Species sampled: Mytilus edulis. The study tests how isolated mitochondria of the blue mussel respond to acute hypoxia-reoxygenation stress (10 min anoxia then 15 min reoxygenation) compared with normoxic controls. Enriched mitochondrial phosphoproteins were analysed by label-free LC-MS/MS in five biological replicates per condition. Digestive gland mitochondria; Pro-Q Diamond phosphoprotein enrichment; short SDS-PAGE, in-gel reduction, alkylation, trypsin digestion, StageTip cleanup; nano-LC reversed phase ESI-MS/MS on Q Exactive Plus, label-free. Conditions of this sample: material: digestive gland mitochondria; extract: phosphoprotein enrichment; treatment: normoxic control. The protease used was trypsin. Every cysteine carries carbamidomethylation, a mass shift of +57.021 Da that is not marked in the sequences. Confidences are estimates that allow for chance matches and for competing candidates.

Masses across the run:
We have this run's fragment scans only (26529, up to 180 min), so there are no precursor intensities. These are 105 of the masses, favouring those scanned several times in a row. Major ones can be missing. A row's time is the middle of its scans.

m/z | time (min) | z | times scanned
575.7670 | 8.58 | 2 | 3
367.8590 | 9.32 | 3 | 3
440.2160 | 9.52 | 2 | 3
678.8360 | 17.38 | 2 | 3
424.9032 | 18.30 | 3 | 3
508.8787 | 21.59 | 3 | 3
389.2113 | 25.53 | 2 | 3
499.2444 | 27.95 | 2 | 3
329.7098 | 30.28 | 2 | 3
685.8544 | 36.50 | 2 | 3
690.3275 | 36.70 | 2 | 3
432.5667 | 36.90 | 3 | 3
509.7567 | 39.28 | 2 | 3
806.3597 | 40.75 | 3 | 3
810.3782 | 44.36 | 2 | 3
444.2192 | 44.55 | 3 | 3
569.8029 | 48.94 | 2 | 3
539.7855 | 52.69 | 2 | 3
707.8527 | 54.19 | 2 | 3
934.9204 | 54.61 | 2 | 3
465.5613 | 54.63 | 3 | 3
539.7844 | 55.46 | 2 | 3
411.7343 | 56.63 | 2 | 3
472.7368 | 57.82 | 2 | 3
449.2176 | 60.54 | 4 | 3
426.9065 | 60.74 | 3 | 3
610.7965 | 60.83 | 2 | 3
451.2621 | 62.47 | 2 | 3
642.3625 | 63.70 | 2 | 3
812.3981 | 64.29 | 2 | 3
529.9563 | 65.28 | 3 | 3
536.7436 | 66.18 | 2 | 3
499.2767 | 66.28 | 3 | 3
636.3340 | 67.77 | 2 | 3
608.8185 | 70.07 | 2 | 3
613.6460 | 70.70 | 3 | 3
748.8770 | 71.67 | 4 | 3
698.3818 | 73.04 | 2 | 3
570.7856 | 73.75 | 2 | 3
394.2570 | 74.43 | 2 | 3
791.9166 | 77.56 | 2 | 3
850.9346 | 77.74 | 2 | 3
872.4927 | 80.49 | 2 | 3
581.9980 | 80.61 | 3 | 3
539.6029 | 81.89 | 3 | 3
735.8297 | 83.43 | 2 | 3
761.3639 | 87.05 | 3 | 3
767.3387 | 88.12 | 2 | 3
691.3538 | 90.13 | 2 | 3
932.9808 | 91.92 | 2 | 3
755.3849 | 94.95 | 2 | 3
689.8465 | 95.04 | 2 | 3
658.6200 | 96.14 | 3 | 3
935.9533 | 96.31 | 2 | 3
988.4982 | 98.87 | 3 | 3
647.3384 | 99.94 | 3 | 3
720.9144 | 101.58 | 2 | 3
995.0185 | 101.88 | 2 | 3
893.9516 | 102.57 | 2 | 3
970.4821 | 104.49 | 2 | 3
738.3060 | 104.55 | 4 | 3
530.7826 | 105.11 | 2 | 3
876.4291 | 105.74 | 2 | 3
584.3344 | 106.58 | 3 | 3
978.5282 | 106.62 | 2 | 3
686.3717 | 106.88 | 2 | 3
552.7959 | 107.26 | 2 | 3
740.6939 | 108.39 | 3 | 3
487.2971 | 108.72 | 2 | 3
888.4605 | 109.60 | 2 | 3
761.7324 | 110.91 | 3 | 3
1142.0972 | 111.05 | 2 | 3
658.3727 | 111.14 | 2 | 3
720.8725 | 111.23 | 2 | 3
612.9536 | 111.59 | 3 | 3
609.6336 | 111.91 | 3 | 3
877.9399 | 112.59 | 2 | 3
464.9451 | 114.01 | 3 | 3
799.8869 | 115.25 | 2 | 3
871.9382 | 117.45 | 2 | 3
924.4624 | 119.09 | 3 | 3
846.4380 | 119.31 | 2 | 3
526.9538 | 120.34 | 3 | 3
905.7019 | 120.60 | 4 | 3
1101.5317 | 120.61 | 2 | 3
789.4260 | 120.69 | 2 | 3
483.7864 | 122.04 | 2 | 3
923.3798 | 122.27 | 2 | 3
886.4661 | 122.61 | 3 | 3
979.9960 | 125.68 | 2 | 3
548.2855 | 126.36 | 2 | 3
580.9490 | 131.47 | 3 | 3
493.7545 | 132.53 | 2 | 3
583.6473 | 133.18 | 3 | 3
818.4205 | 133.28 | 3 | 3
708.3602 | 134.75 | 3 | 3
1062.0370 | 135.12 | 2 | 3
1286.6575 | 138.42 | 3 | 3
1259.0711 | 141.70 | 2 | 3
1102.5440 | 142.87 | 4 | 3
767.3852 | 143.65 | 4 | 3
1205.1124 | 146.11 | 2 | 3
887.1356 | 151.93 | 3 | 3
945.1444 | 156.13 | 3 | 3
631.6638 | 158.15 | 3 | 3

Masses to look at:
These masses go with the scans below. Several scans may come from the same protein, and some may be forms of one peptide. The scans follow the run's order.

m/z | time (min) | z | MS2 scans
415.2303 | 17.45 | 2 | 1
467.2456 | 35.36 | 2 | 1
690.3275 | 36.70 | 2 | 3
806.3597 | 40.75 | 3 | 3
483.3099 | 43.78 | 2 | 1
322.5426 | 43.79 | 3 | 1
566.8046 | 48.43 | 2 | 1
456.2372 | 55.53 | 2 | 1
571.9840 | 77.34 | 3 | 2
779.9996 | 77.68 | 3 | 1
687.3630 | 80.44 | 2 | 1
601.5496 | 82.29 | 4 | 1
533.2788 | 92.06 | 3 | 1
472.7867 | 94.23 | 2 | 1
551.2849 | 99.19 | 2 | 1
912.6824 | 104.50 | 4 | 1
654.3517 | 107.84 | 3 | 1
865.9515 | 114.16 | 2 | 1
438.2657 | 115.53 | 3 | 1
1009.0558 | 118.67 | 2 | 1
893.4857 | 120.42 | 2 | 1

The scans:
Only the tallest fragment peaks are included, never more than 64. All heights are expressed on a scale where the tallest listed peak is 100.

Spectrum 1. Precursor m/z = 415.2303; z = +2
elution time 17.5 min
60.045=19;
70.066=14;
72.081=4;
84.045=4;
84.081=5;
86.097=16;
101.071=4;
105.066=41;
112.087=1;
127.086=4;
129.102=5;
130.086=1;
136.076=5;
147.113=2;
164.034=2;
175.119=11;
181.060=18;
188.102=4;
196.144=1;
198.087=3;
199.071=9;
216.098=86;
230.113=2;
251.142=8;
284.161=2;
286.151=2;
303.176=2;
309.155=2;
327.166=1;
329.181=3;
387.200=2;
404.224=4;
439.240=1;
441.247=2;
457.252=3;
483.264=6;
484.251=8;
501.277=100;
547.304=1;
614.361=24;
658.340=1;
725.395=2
Proposed peptide: SQIPTQR
Reliability: secure, 99%
Assigned peaks:
| m/z | ion |
|---|---|
| 175.12 | y1 |
| 303.18 | y2 |
| 404.22 | y3 |
| 501.28 | y4 |
| 251.14 | y4++ |
| 614.36 | y5 |
| 216.10 | b2 |
| 329.18 | b3 |
| 286.15 | y2-NH3 |
| 387.20 | y3-NH3 |
| 483.26 | y4-H2O |
| 484.25 | y4-NH3 |
| 725.40 | y6-NH3 |
| 198.09 | b2-H2O |
| 199.07 | b2-NH3 |
| 60.05 | a1 |
| 188.10 | a2 |
| 230.11 | internal-TQ |
| 309.16 | internal-PTQ-H2O |
| 327.17 | internal-PTQ |
| 70.07 | Imm-P |
| 84.05 | Imm-Q-NH3 |
| 86.10 | Imm-L/I |
| 101.07 | Imm-Q |
| 112.09 | Imm-R-NH3 |

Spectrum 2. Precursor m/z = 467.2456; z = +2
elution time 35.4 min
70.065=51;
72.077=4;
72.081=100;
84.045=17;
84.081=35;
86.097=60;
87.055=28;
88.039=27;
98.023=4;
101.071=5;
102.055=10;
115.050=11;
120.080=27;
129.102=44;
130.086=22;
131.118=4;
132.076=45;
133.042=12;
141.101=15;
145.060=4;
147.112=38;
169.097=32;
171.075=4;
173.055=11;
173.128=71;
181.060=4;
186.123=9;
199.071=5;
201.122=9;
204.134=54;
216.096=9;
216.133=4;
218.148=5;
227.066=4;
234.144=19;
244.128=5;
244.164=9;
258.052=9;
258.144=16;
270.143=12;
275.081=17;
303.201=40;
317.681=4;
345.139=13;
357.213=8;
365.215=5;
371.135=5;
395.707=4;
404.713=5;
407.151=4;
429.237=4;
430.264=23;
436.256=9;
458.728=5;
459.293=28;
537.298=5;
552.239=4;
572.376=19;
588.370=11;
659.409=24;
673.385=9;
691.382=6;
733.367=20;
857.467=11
Proposed peptide: NCSLGVVGK
Reliability: secure, 99%
Assigned peaks:
| m/z | ion |
|---|---|
| 147.11 | y1 |
| 204.13 | y2 |
| 303.20 | y3 |
| 459.29 | y5 |
| 572.38 | y6 |
| 659.41 | y7 |
| 275.08 | b2 |
| 129.10 | y1-H2O |
| 130.09 | y1-NH3 |
| 186.12 | y2-H2O |
| 258.05 | b2-NH3 |
| 87.06 | a1 |
| 458.73 | precursor-NH3++ |
| 258.14 | internal-SLG |
| 357.21 | internal-SLGV |
| 72.08 | Imm-V |
| 84.08 | Imm-K-NH3 |
| 86.10 | Imm-L/I |
| 133.04 | Imm-C(cam) |

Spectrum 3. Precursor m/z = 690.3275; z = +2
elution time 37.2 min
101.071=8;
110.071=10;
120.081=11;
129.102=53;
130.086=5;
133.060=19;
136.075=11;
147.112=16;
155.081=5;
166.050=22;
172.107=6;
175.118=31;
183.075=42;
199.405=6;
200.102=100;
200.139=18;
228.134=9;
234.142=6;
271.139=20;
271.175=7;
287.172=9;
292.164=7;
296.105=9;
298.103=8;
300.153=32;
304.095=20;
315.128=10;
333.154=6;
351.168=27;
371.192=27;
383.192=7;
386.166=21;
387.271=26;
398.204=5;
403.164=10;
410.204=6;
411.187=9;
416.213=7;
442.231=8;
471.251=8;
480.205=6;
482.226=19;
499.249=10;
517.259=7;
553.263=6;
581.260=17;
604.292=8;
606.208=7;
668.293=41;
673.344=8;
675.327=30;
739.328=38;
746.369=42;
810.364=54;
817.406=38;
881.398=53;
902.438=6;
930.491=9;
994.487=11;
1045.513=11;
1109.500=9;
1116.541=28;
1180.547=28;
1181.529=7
Proposed peptide: AQADLAAASTEM[Oxidation]GK
Reliability: secure, 99%
Assigned peaks:
| m/z | ion |
|---|---|
| 147.11 | y1 |
| 351.17 | y3 |
| 480.21 | y4 |
| 581.26 | y5 |
| 668.29 | y6 |
| 739.33 | y7 |
| 810.36 | y8 |
| 881.40 | y9 |
| 994.49 | y10 |
| 1109.50 | y11 |
| 1180.55 | y12 |
| 200.10 | b2 |
| 271.14 | b3 |
| 386.17 | b4 |
| 499.25 | b5 |
| 129.10 | y1-H2O |
| 130.09 | y1-NH3 |
| 287.17 | y3-CH4SO |
| 416.21 | y4-CH4SO |
| 517.26 | y5-CH4SO |
| 604.29 | y6-CH4SO |
| 675.33 | y7-CH4SO |
| 746.37 | y8-CH4SO |
| 817.41 | y9-CH4SO |
| 930.49 | y10-CH4SO |
| 1045.51 | y11-CH4SO |
| 183.08 | b2-NH3 |
| 482.23 | b5-NH3 |
| 553.26 | b6-NH3 |
| 172.11 | a2 |
| 471.25 | a5 |
| 300.15 | internal-ADL |
| 315.13 | internal-QAD |
| 371.19 | internal-ADLA |
| 101.07 | Imm-Q |

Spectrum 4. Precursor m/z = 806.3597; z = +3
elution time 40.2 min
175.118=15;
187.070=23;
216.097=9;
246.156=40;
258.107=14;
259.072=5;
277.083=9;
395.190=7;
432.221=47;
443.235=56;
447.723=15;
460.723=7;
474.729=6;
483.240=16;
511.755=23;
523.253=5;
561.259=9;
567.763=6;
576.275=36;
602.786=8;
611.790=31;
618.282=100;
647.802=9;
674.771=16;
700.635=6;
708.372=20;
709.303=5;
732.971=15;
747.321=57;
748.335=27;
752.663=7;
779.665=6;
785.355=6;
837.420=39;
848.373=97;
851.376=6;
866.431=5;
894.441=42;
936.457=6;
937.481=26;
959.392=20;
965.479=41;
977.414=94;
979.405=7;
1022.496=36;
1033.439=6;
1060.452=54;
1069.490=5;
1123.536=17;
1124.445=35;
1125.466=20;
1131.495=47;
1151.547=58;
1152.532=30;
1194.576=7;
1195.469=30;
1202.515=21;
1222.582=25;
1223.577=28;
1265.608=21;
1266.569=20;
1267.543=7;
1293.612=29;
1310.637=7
Proposed peptide: TNARPPAEGAGEAAM[Oxidation]ETEGEGEAR
Reliability: secure, 99%
Assigned peaks:
| m/z | ion |
|---|---|
| 175.12 | y1 |
| 246.16 | y2 |
| 432.22 | y4 |
| 561.26 | y5 |
| 618.28 | y6 |
| 747.32 | y7 |
| 848.37 | y8 |
| 977.41 | y9 |
| 1124.45 | y10 |
| 1195.47 | y11 |
| 216.10 | b2 |
| 443.24 | b4 |
| 708.37 | b7 |
| 837.42 | b8 |
| 894.44 | b9 |
| 447.72 | b9++ |
| 965.48 | b10 |
| 483.24 | b10++ |
| 1022.50 | b11 |
| 511.76 | b11++ |
| 1151.55 | b12 |
| 576.28 | b12++ |
| 1222.58 | b13 |
| 611.79 | b13++ |
| 1293.61 | b14 |
| 785.36 | b16++ |
| 959.39 | y9-H2O |
| 1060.45 | y10-CH4SO |
| 1131.50 | y11-CH4SO |
| 979.41 | y20-NH3++ |
| 523.25 | b5-NH3 |
| 474.73 | b10-NH3++ |
| 567.76 | b12-NH3++ |
| 602.79 | b13-H2O++ |
| 937.48 | a10 |
| 1194.58 | a13 |
| 187.07 | internal-EG |
| 258.11 | internal-AEG |
| 259.07 | internal-M[Oxidation]E-H2O |
| 277.08 | internal-M[Oxidation]E |
| 395.19 | internal-PPAE |
| 1223.58 | b13 M+1 |

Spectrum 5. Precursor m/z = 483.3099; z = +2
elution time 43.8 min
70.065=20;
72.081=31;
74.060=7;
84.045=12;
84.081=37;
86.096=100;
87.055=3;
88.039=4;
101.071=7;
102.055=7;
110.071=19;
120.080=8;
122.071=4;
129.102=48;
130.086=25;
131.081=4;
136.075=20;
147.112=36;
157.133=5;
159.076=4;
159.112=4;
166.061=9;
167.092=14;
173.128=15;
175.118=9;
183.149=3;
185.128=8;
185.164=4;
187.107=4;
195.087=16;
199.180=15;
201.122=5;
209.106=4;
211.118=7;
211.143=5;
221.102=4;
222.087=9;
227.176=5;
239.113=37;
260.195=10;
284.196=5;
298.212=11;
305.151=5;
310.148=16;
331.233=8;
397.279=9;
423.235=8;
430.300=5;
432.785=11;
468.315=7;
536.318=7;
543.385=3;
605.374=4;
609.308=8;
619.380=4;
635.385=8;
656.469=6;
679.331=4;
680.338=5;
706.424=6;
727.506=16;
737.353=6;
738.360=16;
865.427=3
Proposed peptide: THAILVALK
Reliability: secure, 99%
Assigned peaks:
| m/z | ion |
|---|---|
| 147.11 | y1 |
| 260.20 | y2 |
| 331.23 | y3 |
| 430.30 | y4 |
| 543.39 | y5 |
| 656.47 | y6 |
| 727.51 | y7 |
| 432.79 | y8++ |
| 239.11 | b2 |
| 310.15 | b3 |
| 423.24 | b4 |
| 536.32 | b5 |
| 635.39 | b6 |
| 706.42 | b7 |
| 129.10 | y1-H2O |
| 130.09 | y1-NH3 |
| 221.10 | b2-H2O |
| 74.06 | a1 |
| 211.12 | a2 |
| 157.13 | internal-AI-CO |
| 185.13 | internal-AI |
| 199.18 | internal-IL-CO |
| 227.18 | internal-IL |
| 284.20 | internal-LVA |
| 298.21 | internal-AIL |
| 397.28 | internal-AILV |
| 72.08 | Imm-V |
| 84.08 | Imm-K-NH3 |
| 86.10 | Imm-L/I |
| 110.07 | Imm-H |

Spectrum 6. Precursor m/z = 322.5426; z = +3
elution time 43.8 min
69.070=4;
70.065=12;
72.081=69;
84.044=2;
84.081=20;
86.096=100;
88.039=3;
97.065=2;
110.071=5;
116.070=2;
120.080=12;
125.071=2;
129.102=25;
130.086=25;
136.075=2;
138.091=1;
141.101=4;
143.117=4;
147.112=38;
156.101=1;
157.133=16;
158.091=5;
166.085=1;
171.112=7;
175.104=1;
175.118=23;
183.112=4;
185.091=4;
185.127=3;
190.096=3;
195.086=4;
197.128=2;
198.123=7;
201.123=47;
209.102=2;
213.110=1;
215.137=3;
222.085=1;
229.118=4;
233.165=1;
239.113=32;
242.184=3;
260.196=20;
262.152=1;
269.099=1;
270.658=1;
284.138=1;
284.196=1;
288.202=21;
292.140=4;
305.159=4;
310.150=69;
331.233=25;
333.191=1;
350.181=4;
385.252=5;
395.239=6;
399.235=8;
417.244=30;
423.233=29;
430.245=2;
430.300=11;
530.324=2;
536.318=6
The same neutral mass as scan 5, in a different charge state and at about the same time. Recurring here: scan 5's b2, b3, b4, b5, y1, y2, y3 and y4.
Proposed peptide: THAILVALK
Reliability: secure, 99%
Assigned peaks:
| m/z | ion |
|---|---|
| 147.11 | y1 |
| 260.20 | y2 |
| 331.23 | y3 |
| 430.30 | y4 |
| 239.11 | b2 |
| 310.15 | b3 |
| 423.23 | b4 |
| 536.32 | b5 |
| 129.10 | y1-H2O |
| 130.09 | y1-NH3 |
| 242.18 | y2-H2O |
| 292.14 | b3-H2O |
| 395.24 | a4 |
| 143.12 | internal-VA-CO |
| 157.13 | internal-AI-CO |
| 171.11 | internal-VA |
| 185.13 | internal-AI |
| 209.10 | internal-HA |
| 284.20 | internal-LVA |
| 72.08 | Imm-V |
| 84.08 | Imm-K-NH3 |
| 86.10 | Imm-L/I |
| 110.07 | Imm-H |

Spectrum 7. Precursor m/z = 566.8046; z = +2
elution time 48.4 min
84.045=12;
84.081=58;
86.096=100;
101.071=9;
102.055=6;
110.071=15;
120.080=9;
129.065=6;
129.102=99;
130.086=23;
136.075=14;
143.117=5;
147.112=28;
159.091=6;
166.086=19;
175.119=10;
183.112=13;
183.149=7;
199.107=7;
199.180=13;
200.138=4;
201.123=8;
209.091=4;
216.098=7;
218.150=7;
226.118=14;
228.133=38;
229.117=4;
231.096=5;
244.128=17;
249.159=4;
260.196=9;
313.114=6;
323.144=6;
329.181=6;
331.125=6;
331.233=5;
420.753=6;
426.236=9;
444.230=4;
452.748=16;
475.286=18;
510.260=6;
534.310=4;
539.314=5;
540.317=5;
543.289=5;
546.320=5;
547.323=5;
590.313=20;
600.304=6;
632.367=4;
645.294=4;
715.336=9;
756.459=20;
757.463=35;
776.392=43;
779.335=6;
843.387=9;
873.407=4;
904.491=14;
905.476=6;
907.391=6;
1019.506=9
Proposed peptide: IDKWDGSAIK
Reliability: secure, 99%
Assigned peaks:
| m/z | ion |
|---|---|
| 147.11 | y1 |
| 260.20 | y2 |
| 331.23 | y3 |
| 475.29 | y5 |
| 590.31 | y6 |
| 776.39 | y7 |
| 904.49 | y8 |
| 452.75 | y8++ |
| 1019.51 | y9 |
| 510.26 | y9++ |
| 229.12 | b2 |
| 543.29 | b4 |
| 715.34 | b6 |
| 873.41 | b8 |
| 129.10 | y1-H2O |
| 130.09 | y1-NH3 |
| 444.23 | y8-NH3++ |
| 201.12 | a2 |
| 216.10 | internal-GSA |
| 329.18 | internal-GSAI |
| 331.13 | internal-DGSA |
| 84.08 | Imm-K-NH3 |
| 86.10 | Imm-L/I |
| 159.09 | Imm-W |

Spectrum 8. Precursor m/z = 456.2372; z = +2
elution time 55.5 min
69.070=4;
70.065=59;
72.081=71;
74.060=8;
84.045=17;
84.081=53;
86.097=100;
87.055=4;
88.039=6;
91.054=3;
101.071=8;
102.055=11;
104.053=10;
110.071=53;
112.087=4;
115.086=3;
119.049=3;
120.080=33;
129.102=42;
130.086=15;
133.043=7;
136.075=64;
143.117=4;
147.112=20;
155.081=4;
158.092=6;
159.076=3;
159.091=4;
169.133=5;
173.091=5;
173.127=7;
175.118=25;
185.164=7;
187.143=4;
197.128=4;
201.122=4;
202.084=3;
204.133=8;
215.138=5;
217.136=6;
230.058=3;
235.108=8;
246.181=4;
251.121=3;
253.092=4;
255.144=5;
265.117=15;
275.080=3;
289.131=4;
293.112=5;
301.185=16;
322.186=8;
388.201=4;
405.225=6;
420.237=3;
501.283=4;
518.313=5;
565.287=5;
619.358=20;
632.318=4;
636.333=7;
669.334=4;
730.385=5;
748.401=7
Proposed peptide: YETLVMR
Reliability: secure, 99%
Assigned peaks:
| m/z | ion |
|---|---|
| 175.12 | y1 |
| 405.23 | y3 |
| 518.31 | y4 |
| 619.36 | y5 |
| 748.40 | y6 |
| 293.11 | b2 |
| 158.09 | y1-NH3 |
| 289.13 | y2-NH3 |
| 388.20 | y3-NH3 |
| 501.28 | y4-NH3 |
| 730.39 | y6-H2O |
| 265.12 | a2 |
| 187.14 | internal-TL-CO |
| 197.13 | internal-TL-H2O |
| 215.14 | internal-TL |
| 72.08 | Imm-V |
| 74.06 | Imm-T |
| 84.05 | Imm-E-H2O |
| 86.10 | Imm-L/I |
| 102.06 | Imm-E |
| 104.05 | Imm-M |
| 112.09 | Imm-R-NH3 |
| 136.08 | Imm-Y |

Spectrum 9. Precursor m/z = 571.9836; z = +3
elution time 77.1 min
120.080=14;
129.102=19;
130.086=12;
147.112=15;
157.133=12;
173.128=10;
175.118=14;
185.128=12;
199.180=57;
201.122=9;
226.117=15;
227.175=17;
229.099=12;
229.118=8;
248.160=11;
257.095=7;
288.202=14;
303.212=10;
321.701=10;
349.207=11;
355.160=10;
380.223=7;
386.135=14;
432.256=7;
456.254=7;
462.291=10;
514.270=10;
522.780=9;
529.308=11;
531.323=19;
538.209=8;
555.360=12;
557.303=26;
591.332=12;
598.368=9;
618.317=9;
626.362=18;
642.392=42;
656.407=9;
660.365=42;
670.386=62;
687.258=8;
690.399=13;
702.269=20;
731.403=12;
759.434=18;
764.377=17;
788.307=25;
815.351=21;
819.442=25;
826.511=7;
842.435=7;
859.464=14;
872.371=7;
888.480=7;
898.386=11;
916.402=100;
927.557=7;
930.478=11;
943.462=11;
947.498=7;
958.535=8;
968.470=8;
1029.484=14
Proposed peptide: ALRDTLPQEVELTTK
Reliability: secure, 99%
Assigned peaks:
| m/z | ion |
|---|---|
| 147.11 | y1 |
| 248.16 | y2 |
| 349.21 | y3 |
| 462.29 | y4 |
| 591.33 | y5 |
| 690.40 | y6 |
| 819.44 | y7 |
| 947.50 | y8 |
| 522.78 | y9++ |
| 185.13 | b2 |
| 456.25 | b4 |
| 557.30 | b5 |
| 670.39 | b6 |
| 129.10 | y1-H2O |
| 130.09 | y1-NH3 |
| 930.48 | y8-NH3 |
| 514.27 | y9-NH3++ |
| 618.32 | b11-NH3++ |
| 157.13 | a2 |
| 529.31 | a5 |
| 642.39 | a6 |
| 355.16 | internal-PQE |

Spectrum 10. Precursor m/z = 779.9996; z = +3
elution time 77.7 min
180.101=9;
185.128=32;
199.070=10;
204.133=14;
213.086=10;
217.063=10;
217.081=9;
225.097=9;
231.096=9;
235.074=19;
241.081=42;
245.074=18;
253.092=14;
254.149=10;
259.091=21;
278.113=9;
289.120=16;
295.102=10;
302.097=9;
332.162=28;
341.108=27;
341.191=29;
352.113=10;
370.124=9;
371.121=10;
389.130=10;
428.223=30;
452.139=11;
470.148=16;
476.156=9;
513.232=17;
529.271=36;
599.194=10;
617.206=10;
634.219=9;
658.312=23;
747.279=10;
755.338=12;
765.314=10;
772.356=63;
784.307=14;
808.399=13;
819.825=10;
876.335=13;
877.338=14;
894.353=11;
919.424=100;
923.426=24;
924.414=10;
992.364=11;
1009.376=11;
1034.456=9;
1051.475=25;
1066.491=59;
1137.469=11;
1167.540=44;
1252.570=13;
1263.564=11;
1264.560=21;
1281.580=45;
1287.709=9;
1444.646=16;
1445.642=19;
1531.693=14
Proposed peptide: AIM[Oxidation]SSGDESYNTFFNETSHGK
Reliability: secure, 99%
Assigned peaks:
| m/z | ion |
|---|---|
| 204.13 | y2 |
| 341.19 | y3 |
| 428.22 | y4 |
| 529.27 | y5 |
| 658.31 | y6 |
| 772.36 | y7 |
| 919.42 | y8 |
| 1066.49 | y9 |
| 1167.54 | y10 |
| 1281.58 | y11 |
| 1444.65 | y12 |
| 185.13 | b2 |
| 332.16 | b3 |
| 894.35 | b9 |
| 1263.56 | y11-H2O |
| 1264.56 | y11-NH3 |
| 876.34 | b9-H2O |
| 199.07 | internal-ES-H2O |
| 213.09 | internal-ET-H2O |
| 217.06 | internal-M[Oxidation]S-H2O |
| 217.08 | internal-ES |
| 225.10 | internal-SH |
| 231.10 | internal-ET |
| 235.07 | internal-M[Oxidation]S |
| 245.07 | internal-DE |
| 278.11 | internal-YN |
| 302.10 | internal-GDE |
| 389.13 | internal-SGDE |
| 877.34 | b9-H2O M+1 |
| 1445.64 | y12 M+1 |

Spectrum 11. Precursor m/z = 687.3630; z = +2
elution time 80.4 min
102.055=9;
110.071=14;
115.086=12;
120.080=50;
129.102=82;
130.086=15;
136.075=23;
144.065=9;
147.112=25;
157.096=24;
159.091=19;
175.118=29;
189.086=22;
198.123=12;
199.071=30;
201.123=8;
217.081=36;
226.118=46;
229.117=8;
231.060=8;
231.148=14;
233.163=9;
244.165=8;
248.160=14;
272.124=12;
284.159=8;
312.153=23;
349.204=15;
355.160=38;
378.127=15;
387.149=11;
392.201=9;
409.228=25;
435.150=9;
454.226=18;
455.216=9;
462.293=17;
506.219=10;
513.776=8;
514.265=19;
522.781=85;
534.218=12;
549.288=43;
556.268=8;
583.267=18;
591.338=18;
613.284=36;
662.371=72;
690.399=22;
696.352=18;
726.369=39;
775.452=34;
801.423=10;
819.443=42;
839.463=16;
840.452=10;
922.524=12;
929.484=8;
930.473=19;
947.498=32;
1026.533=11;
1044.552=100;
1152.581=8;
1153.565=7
Compared with scan 9, this peptide measures about 340.22 Da lighter. The peaks in common include that scan's y2, y3, y4, y5, y6, y7, y8 and y9++. Shifted by that mass: that scan's b5 to 217.08 (b2 here).
Proposed peptide: DTLPQEVELTTK
Reliability: secure, 99%
Assigned peaks:
| m/z | ion |
|---|---|
| 147.11 | y1 |
| 248.16 | y2 |
| 349.20 | y3 |
| 462.29 | y4 |
| 591.34 | y5 |
| 690.40 | y6 |
| 819.44 | y7 |
| 947.50 | y8 |
| 1044.55 | y9 |
| 522.78 | y9++ |
| 217.08 | b2 |
| 129.10 | y1-H2O |
| 130.09 | y1-NH3 |
| 929.48 | y8-H2O |
| 930.47 | y8-NH3 |
| 1026.53 | y9-H2O |
| 513.78 | y9-H2O++ |
| 514.27 | y9-NH3++ |
| 199.07 | b2-H2O |
| 312.15 | b3-H2O |
| 189.09 | a2 |
| 355.16 | internal-PQE |
| 454.23 | internal-PQEV |
| 583.27 | internal-PQEVE |
| 696.35 | internal-PQEVEL |
| 102.06 | Imm-E |
Likely interfering peptide: GVDDFIIGM[Oxidation]PHR (2+), giving b2 157.10, y1 175.12, b3 272.12, b4 387.15, y3 409.23, b5 534.22, y4 556.27, y5 613.28, y6 726.37

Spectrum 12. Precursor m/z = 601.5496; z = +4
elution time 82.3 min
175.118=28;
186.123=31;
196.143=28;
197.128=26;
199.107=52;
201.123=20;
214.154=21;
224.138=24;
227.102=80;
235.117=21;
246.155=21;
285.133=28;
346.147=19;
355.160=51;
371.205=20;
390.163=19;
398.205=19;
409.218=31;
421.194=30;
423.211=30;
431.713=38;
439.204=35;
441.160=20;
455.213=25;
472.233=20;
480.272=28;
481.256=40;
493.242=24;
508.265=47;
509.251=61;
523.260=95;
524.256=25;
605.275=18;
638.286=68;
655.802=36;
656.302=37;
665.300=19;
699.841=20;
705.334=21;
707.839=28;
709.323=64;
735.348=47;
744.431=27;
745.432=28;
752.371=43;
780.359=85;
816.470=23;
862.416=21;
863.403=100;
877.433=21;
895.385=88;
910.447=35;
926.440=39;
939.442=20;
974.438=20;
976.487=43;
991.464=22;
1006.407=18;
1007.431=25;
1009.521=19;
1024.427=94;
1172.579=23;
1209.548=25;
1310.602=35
Proposed peptide: ELFHPEQLISGKEDAAN[Deamidated]NYAR
Reliability: probable, 85%
Alternatives: something unlisted, outside chance, 15%
Assigned peaks:
| m/z | ion |
|---|---|
| 175.12 | y1 |
| 246.16 | y2 |
| 409.22 | y3 |
| 523.26 | y4 |
| 638.29 | y5 |
| 709.32 | y6 |
| 780.36 | y7 |
| 895.39 | y8 |
| 1024.43 | y9 |
| 1209.55 | y11 |
| 605.28 | y11++ |
| 705.33 | y13++ |
| 509.25 | b4-H2O |
| 735.35 | b6-H2O |
| 863.40 | b7-H2O |
| 976.49 | b8-H2O |
| 186.12 | internal-GK |
| 199.11 | internal-PE-CO |
| 201.12 | internal-IS |
| 227.10 | internal-PE |
| 235.12 | internal-HP |
| 285.13 | internal-FH |
| 355.16 | internal-PEQ |

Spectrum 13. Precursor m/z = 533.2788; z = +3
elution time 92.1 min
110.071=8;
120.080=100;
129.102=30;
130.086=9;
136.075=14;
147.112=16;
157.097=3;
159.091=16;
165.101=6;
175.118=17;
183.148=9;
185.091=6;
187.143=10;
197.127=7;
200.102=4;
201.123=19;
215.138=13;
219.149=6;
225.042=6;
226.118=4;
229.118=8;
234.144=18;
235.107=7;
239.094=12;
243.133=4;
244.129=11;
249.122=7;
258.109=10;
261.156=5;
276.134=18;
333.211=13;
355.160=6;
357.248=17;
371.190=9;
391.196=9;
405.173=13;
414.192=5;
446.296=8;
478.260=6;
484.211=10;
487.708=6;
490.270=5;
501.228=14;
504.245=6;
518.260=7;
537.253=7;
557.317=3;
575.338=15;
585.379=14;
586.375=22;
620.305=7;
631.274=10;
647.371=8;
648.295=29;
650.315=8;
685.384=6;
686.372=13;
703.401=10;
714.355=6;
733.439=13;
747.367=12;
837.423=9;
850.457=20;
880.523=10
Proposed peptide: KDEQFVFQEIVSK as its M+1 isotope
Reliability: secure, 99%
Assigned peaks:
| m/z | ion |
|---|---|
| 147.11 | y1 |
| 234.14 | y2 |
| 333.21 | y3 |
| 446.30 | y4 |
| 575.34 | y5 |
| 703.40 | y6 |
| 850.46 | y7 |
| 244.13 | b2 |
| 501.23 | b4 |
| 648.30 | b5 |
| 747.37 | b6 |
| 129.10 | y1-H2O |
| 130.09 | y1-NH3 |
| 215.14 | y4-NH3++ |
| 685.38 | y6-H2O |
| 686.37 | y6-NH3 |
| 226.12 | b2-H2O |
| 355.16 | b3-H2O |
| 631.27 | b5-NH3 |
| 620.31 | a5 |
| 243.13 | internal-EI |
| 258.11 | internal-EQ |
| 276.13 | internal-QF |
| 371.19 | internal-QEI |
| 405.17 | internal-EQF |
| 504.25 | internal-EQFV |
| 518.26 | internal-FQEI |
| 120.08 | Imm-F |

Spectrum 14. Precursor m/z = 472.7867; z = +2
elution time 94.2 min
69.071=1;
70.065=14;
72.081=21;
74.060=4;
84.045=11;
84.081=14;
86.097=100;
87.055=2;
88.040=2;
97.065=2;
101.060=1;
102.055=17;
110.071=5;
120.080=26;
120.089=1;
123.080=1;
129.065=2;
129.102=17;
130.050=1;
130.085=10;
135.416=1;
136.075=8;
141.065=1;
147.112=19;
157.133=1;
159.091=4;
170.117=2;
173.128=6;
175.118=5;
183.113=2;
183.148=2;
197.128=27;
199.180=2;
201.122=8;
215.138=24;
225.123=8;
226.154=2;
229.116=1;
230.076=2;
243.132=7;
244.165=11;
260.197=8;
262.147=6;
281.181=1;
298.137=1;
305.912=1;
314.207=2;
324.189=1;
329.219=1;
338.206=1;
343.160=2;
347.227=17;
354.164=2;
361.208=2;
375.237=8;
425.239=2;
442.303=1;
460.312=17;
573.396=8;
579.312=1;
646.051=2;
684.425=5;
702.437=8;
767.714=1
Proposed peptide: ELEILSIK
Reliability: secure, 99%
Assigned peaks:
| m/z | ion |
|---|---|
| 147.11 | y1 |
| 260.20 | y2 |
| 347.23 | y3 |
| 460.31 | y4 |
| 573.40 | y5 |
| 702.44 | y6 |
| 243.13 | b2 |
| 129.10 | y1-H2O |
| 130.09 | y1-NH3 |
| 329.22 | y3-H2O |
| 442.30 | y4-H2O |
| 684.43 | y6-H2O |
| 225.12 | b2-H2O |
| 354.16 | b3-H2O |
| 102.06 | a1 |
| 215.14 | a2 |
| 173.13 | internal-LS-CO |
| 183.11 | internal-LS-H2O |
| 201.12 | internal-LS |
| 314.21 | internal-ILS |
| 84.05 | Imm-E-H2O |
| 84.08 | Imm-K-NH3 |
| 86.10 | Imm-L/I |

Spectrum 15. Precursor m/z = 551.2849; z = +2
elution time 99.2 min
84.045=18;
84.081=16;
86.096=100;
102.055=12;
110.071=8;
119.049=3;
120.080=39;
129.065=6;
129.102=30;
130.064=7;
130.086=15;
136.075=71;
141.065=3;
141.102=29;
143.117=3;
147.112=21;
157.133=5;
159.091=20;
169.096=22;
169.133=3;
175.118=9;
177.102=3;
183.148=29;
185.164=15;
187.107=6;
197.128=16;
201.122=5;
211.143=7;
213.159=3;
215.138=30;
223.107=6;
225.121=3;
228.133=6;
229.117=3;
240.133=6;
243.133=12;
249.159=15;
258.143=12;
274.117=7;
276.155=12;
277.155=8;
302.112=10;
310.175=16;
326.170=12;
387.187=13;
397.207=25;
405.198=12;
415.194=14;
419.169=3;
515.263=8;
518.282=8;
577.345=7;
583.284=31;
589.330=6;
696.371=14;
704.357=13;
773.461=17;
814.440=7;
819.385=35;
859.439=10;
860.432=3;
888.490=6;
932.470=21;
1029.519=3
Proposed peptide: ELYIWSYK
Reliability: secure, 98%
Assigned peaks:
| m/z | ion |
|---|---|
| 147.11 | y1 |
| 310.18 | y2 |
| 397.21 | y3 |
| 583.28 | y4 |
| 696.37 | y5 |
| 859.44 | y6 |
| 243.13 | b2 |
| 129.10 | y1-H2O |
| 130.09 | y1-NH3 |
| 225.12 | b2-H2O |
| 102.06 | a1 |
| 215.14 | a2 |
| 249.16 | internal-LY-CO |
| 274.12 | internal-WS |
| 277.16 | internal-LY |
| 84.05 | Imm-E-H2O |
| 84.08 | Imm-K-NH3 |
| 86.10 | Imm-L/I |
| 136.08 | Imm-Y |
| 159.09 | Imm-W |
Likely interfering peptide: APIDWLEEK (2+), giving b2 169.10, y2 276.16, y3 405.20, y4 518.28, y5 704.36, y6 819.39, y7 932.47, y8 1029.52

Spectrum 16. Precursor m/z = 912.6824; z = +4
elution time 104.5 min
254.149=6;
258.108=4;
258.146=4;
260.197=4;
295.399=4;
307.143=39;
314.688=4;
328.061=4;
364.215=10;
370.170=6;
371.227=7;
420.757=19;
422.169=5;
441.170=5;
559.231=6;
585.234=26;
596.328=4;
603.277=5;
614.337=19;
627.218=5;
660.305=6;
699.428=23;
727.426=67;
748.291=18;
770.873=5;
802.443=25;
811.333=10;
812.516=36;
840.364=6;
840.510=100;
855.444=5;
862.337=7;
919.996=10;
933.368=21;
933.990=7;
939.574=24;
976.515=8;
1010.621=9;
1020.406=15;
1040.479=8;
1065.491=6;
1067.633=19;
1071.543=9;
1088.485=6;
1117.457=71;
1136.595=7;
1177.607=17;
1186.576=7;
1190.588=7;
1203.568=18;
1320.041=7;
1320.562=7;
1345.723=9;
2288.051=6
Proposed peptide: RPFGVGLLVAGYDTQGPHIYQTCPSANYYDCK
Reliability: secure, 99%
Assigned peaks:
| m/z | ion |
|---|---|
| 307.14 | y2 |
| 422.17 | y3 |
| 585.23 | y4 |
| 748.29 | y5 |
| 862.34 | y6 |
| 933.37 | y7 |
| 1020.41 | y8 |
| 1117.46 | y9 |
| 559.23 | y9++ |
| 614.34 | b6 |
| 727.43 | b7 |
| 364.22 | b7++ |
| 840.51 | b8 |
| 420.76 | b8++ |
| 939.57 | b9 |
| 1010.62 | b10 |
| 1067.63 | b11 |
| 1345.72 | b13 |
| 1071.54 | b20++ |
| 596.33 | b6-H2O |
| 1177.61 | b22-NH3++ |
| 699.43 | a7 |
| 812.52 | a8 |
| 370.17 | internal-PSAN |

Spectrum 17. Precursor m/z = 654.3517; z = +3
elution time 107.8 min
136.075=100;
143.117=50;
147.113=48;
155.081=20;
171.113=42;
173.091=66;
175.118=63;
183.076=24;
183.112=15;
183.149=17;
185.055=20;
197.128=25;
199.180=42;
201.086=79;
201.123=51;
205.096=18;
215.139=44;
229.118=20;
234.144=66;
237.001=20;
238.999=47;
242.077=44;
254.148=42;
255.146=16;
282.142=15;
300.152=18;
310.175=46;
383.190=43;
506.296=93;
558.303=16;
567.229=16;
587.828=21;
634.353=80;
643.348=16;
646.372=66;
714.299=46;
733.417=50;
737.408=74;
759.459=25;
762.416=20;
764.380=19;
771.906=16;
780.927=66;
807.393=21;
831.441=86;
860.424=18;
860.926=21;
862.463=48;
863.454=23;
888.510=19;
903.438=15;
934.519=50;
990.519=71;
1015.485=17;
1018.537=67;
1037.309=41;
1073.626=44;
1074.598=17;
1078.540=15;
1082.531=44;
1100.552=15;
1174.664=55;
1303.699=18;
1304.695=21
Proposed peptide: EAVTSGLETGKEIGELLSK
Reliability: secure, 99%
Assigned peaks:
| m/z | ion |
|---|---|
| 147.11 | y1 |
| 234.14 | y2 |
| 646.37 | y6 |
| 759.46 | y7 |
| 888.51 | y8 |
| 1073.63 | y10 |
| 1174.66 | y11 |
| 587.83 | y11++ |
| 1303.70 | y12 |
| 737.41 | y14++ |
| 780.93 | y15++ |
| 831.44 | y16++ |
| 201.09 | b2 |
| 300.15 | b3 |
| 643.35 | y12-H2O++ |
| 183.08 | b2-H2O |
| 282.14 | b3-H2O |
| 383.19 | b4-H2O |
| 173.09 | a2 |
| 1304.70 | y12 M+1 |

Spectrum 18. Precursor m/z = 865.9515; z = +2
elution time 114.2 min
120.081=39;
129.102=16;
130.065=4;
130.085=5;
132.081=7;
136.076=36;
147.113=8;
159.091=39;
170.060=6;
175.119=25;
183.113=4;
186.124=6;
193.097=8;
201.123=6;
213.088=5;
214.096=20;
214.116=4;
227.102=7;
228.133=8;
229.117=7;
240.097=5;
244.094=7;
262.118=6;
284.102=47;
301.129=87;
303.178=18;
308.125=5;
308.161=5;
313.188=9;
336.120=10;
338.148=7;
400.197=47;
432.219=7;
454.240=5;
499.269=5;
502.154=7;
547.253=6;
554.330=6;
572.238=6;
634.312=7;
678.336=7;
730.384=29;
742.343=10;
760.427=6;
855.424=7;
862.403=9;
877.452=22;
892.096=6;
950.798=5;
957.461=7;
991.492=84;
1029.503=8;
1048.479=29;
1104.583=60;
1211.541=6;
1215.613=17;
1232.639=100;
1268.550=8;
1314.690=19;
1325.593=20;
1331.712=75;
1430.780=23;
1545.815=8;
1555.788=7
Proposed peptide: WNVVQINFGQIEQR
Reliability: secure, 99%
Assigned peaks:
| m/z | ion |
|---|---|
| 175.12 | y1 |
| 303.18 | y2 |
| 432.22 | y3 |
| 730.38 | y6 |
| 877.45 | y7 |
| 991.49 | y8 |
| 1104.58 | y9 |
| 1232.64 | y10 |
| 1331.71 | y11 |
| 1430.78 | y12 |
| 301.13 | b2 |
| 400.20 | b3 |
| 499.27 | b4 |
| 1215.61 | y10-NH3 |
| 1314.69 | y11-NH3 |
| 284.10 | b2-NH3 |
| 228.13 | internal-VQ |
| 262.12 | internal-NF |
| 313.19 | internal-NVV |
| 120.08 | Imm-F |
| 159.09 | Imm-W |

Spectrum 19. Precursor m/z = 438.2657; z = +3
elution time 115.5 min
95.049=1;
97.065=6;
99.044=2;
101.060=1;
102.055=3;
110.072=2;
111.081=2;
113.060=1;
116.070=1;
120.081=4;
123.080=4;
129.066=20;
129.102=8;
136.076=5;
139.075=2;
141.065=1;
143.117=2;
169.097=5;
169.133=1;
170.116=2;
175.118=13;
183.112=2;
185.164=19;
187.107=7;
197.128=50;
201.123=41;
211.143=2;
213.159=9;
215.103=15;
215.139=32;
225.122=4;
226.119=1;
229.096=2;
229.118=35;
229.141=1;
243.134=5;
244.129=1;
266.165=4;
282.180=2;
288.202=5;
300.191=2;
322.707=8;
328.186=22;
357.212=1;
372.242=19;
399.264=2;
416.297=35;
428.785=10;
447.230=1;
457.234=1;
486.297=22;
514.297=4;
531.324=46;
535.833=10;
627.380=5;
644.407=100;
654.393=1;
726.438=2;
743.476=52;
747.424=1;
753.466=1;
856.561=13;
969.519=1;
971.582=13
Proposed peptide: EIVDLVLDKIR
Reliability: secure, 99%
Assigned peaks:
| m/z | ion |
|---|---|
| 175.12 | y1 |
| 288.20 | y2 |
| 416.30 | y3 |
| 531.32 | y4 |
| 266.17 | y4++ |
| 644.41 | y5 |
| 322.71 | y5++ |
| 743.48 | y6 |
| 372.24 | y6++ |
| 856.56 | y7 |
| 428.79 | y7++ |
| 971.58 | y8 |
| 486.30 | y8++ |
| 535.83 | y9++ |
| 243.13 | b2 |
| 457.23 | b4 |
| 514.30 | y4-NH3 |
| 627.38 | y5-NH3 |
| 225.12 | b2-H2O |
| 102.06 | a1 |
| 215.14 | a2 |
| 185.16 | internal-IV-CO |
| 187.11 | internal-VD-CO |
| 201.12 | internal-DL-CO |
| 213.16 | internal-IV |
| 215.10 | internal-VD |
| 229.12 | internal-DL |
| 244.13 | internal-DK |
| 328.19 | internal-IVD |
| 357.21 | internal-LDK |

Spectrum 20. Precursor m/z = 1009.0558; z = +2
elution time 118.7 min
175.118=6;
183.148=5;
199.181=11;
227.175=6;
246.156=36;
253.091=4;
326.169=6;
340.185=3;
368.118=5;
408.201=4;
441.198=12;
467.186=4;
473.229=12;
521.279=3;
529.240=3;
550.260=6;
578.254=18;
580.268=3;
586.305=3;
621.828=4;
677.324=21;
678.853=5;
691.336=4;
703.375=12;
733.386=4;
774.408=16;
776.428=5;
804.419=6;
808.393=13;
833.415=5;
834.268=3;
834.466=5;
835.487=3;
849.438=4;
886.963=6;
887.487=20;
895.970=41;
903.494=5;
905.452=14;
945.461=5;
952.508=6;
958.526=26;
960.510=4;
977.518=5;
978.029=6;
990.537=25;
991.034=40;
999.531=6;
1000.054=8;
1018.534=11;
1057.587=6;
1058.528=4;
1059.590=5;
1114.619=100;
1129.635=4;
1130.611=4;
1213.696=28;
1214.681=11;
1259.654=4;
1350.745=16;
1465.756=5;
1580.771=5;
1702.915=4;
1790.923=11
Proposed peptide: ILPIDDHVGVAIAGLTADAR
Reliability: secure, 99%
Assigned peaks:
| m/z | ion |
|---|---|
| 175.12 | y1 |
| 246.16 | y2 |
| 703.38 | y7 |
| 774.41 | y8 |
| 887.49 | y9 |
| 958.53 | y10 |
| 1057.59 | y11 |
| 1114.62 | y12 |
| 1213.70 | y13 |
| 1350.75 | y14 |
| 1465.76 | y15 |
| 733.39 | y15++ |
| 1580.77 | y16 |
| 1790.92 | y18 |
| 895.97 | y18++ |
| 952.51 | y19++ |
| 227.18 | b2 |
| 804.42 | b7 |
| 903.49 | b8 |
| 960.51 | b9 |
| 1059.59 | b10 |
| 1130.61 | b11 |
| 886.96 | y18-H2O++ |
| 199.18 | a2 |
| 776.43 | a7 |
| 1000.05 | precursor-H2O++ |
| 253.09 | internal-DH |
| 326.17 | internal-PID |
| 368.12 | internal-DDH |
| 441.20 | internal-PIDD |
| 467.19 | internal-DDHV |
| 578.25 | internal-PIDDH |
| 677.32 | internal-PIDDHV |

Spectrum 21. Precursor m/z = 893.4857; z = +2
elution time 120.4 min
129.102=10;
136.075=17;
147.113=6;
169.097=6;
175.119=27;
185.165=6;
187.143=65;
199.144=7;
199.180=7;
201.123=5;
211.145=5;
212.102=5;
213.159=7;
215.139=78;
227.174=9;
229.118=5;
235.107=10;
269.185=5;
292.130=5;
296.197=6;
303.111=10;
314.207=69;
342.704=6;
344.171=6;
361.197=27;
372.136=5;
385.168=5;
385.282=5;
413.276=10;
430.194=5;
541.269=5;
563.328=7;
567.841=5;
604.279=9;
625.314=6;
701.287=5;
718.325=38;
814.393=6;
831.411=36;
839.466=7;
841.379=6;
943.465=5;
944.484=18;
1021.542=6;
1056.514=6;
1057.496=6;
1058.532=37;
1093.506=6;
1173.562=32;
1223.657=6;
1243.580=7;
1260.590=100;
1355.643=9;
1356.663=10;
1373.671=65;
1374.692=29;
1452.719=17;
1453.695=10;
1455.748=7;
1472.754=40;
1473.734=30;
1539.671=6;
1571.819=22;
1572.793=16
Proposed peptide: TIVVLSDNLLNNEWR
Reliability: probable, 90%
Assigned peaks:
| m/z | ion |
|---|---|
| 175.12 | y1 |
| 361.20 | y2 |
| 604.28 | y4 |
| 718.33 | y5 |
| 831.41 | y6 |
| 944.48 | y7 |
| 1058.53 | y8 |
| 1173.56 | y9 |
| 1260.59 | y10 |
| 1373.67 | y11 |
| 1472.75 | y12 |
| 1571.82 | y13 |
| 215.14 | b2 |
| 314.21 | b3 |
| 413.28 | b4 |
| 344.17 | y2-NH3 |
| 701.29 | y5-NH3 |
| 814.39 | y6-NH3 |
| 1243.58 | y10-NH3 |
| 1356.66 | y11-NH3 |
| 296.20 | b3-H2O |
| 187.14 | a2 |
| 385.28 | a4 |
| 185.17 | internal-IV-CO |
| 199.14 | internal-VV |
| 199.18 | internal-LL-CO |
| 201.12 | internal-LS |
| 213.16 | internal-IV |
| 227.17 | internal-LL |
| 430.19 | internal-LSDN |

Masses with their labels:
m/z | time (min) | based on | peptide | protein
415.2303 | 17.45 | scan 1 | SQIPTQR | Proteasome subunit alpha type (A0A8S3UDK6)
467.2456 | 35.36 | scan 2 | NCSLGVVGK | Proteasome subunit alpha type (A0A8S3UDK6)
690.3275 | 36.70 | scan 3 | AQADLAAASTEM[Oxidation]GK | F-ATPase delta subunit (A0A8S3Q2E4)
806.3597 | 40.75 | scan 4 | TNARPPAEGAGEAAM[Oxidation]ETEGEGEAR | Proteasome subunit alpha type (A0A8S3UDK6)
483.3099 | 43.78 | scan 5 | THAILVALK | Proteasome subunit alpha type (A0A8S3UDK6)
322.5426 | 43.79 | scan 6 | THAILVALK | Proteasome subunit alpha type (A0A8S3UDK6)
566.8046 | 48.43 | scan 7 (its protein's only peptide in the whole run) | IDKWDGSAIK | Signal peptidase complex subunit 2 (A0A8S3RX54) (rests on one peptide)
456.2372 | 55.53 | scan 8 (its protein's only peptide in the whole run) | YETLVMR | CYP4B1 (A0A8S3TVS7) (rests on one peptide)
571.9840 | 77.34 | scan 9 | ALRDTLPQEVELTTK | Proteasome subunit alpha type (A0A8S3UDK6)
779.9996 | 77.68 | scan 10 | AIM[Oxidation]SSGDESYNTFFNETSHGK | TUBA (A0A8S3SH29)
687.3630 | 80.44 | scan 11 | DTLPQEVELTTK | Proteasome subunit alpha type (A0A8S3UDK6)
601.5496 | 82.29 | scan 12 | ELFHPEQLISGKEDAAN[Deamidated]NYAR | TUBA (A0A8S3SH29)
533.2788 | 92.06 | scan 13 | KDEQFVFQEIVSK as its M+1 isotope | TIR domain-containing protein (A0A8S3UYS8)
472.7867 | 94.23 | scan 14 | ELEILSIK | TIR domain-containing protein (A0A8S3UYS8)
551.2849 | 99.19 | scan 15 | ELYIWSYK | Uncharacterized protein (A0A8S3SAZ6)
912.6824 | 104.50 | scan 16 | RPFGVGLLVAGYDTQGPHIYQTCPSANYYDCK | Proteasome subunit alpha type (A0A8S3UDK6)
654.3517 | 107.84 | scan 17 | EAVTSGLETGKEIGELLSK | Uncharacterized protein (A0A8S3SAZ6)
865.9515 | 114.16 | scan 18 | WNVVQINFGQIEQR | Uncharacterized protein (A0A8S3SAZ6)
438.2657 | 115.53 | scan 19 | EIVDLVLDKIR | TUBA (A0A8S3SH29)
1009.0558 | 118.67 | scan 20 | ILPIDDHVGVAIAGLTADAR | Proteasome subunit alpha type (A0A8S3UDK6)
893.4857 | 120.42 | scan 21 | TIVVLSDNLLNNEWR | TIR domain-containing protein (A0A8S3UYS8)

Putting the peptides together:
- Scans 1, 2, 4, 5, 6, 9, 11, 16 and 20: 8 peptides of Proteasome subunit alpha type (MEDL_52999, A0A8S3UDK6). These scans cover residues 42-50, 63-82, 116-122, 126-157, 194-217 and 242-265 of its 286 residues.
- Scans 10, 12 and 19: 3 peptides of TUBA (MEDL_33613, A0A8S3SH29). These scans cover residues 1043-1063, 1088-1108 and 1116-1126 of its 1455 residues.
- Scans 13, 14 and 21: 3 peptides of TIR domain-containing protein (MEDL_62846, A0A8S3UYS8). These scans cover residues 1120-1127, 1210-1222 and 1259-1273 of its 1409 residues.
- Scans 15, 17 and 18: 3 peptides of Uncharacterized protein (MEDL_31903, A0A8S3SAZ6). These scans cover residues 3-21, 90-103 and 127-134 of its 401 residues.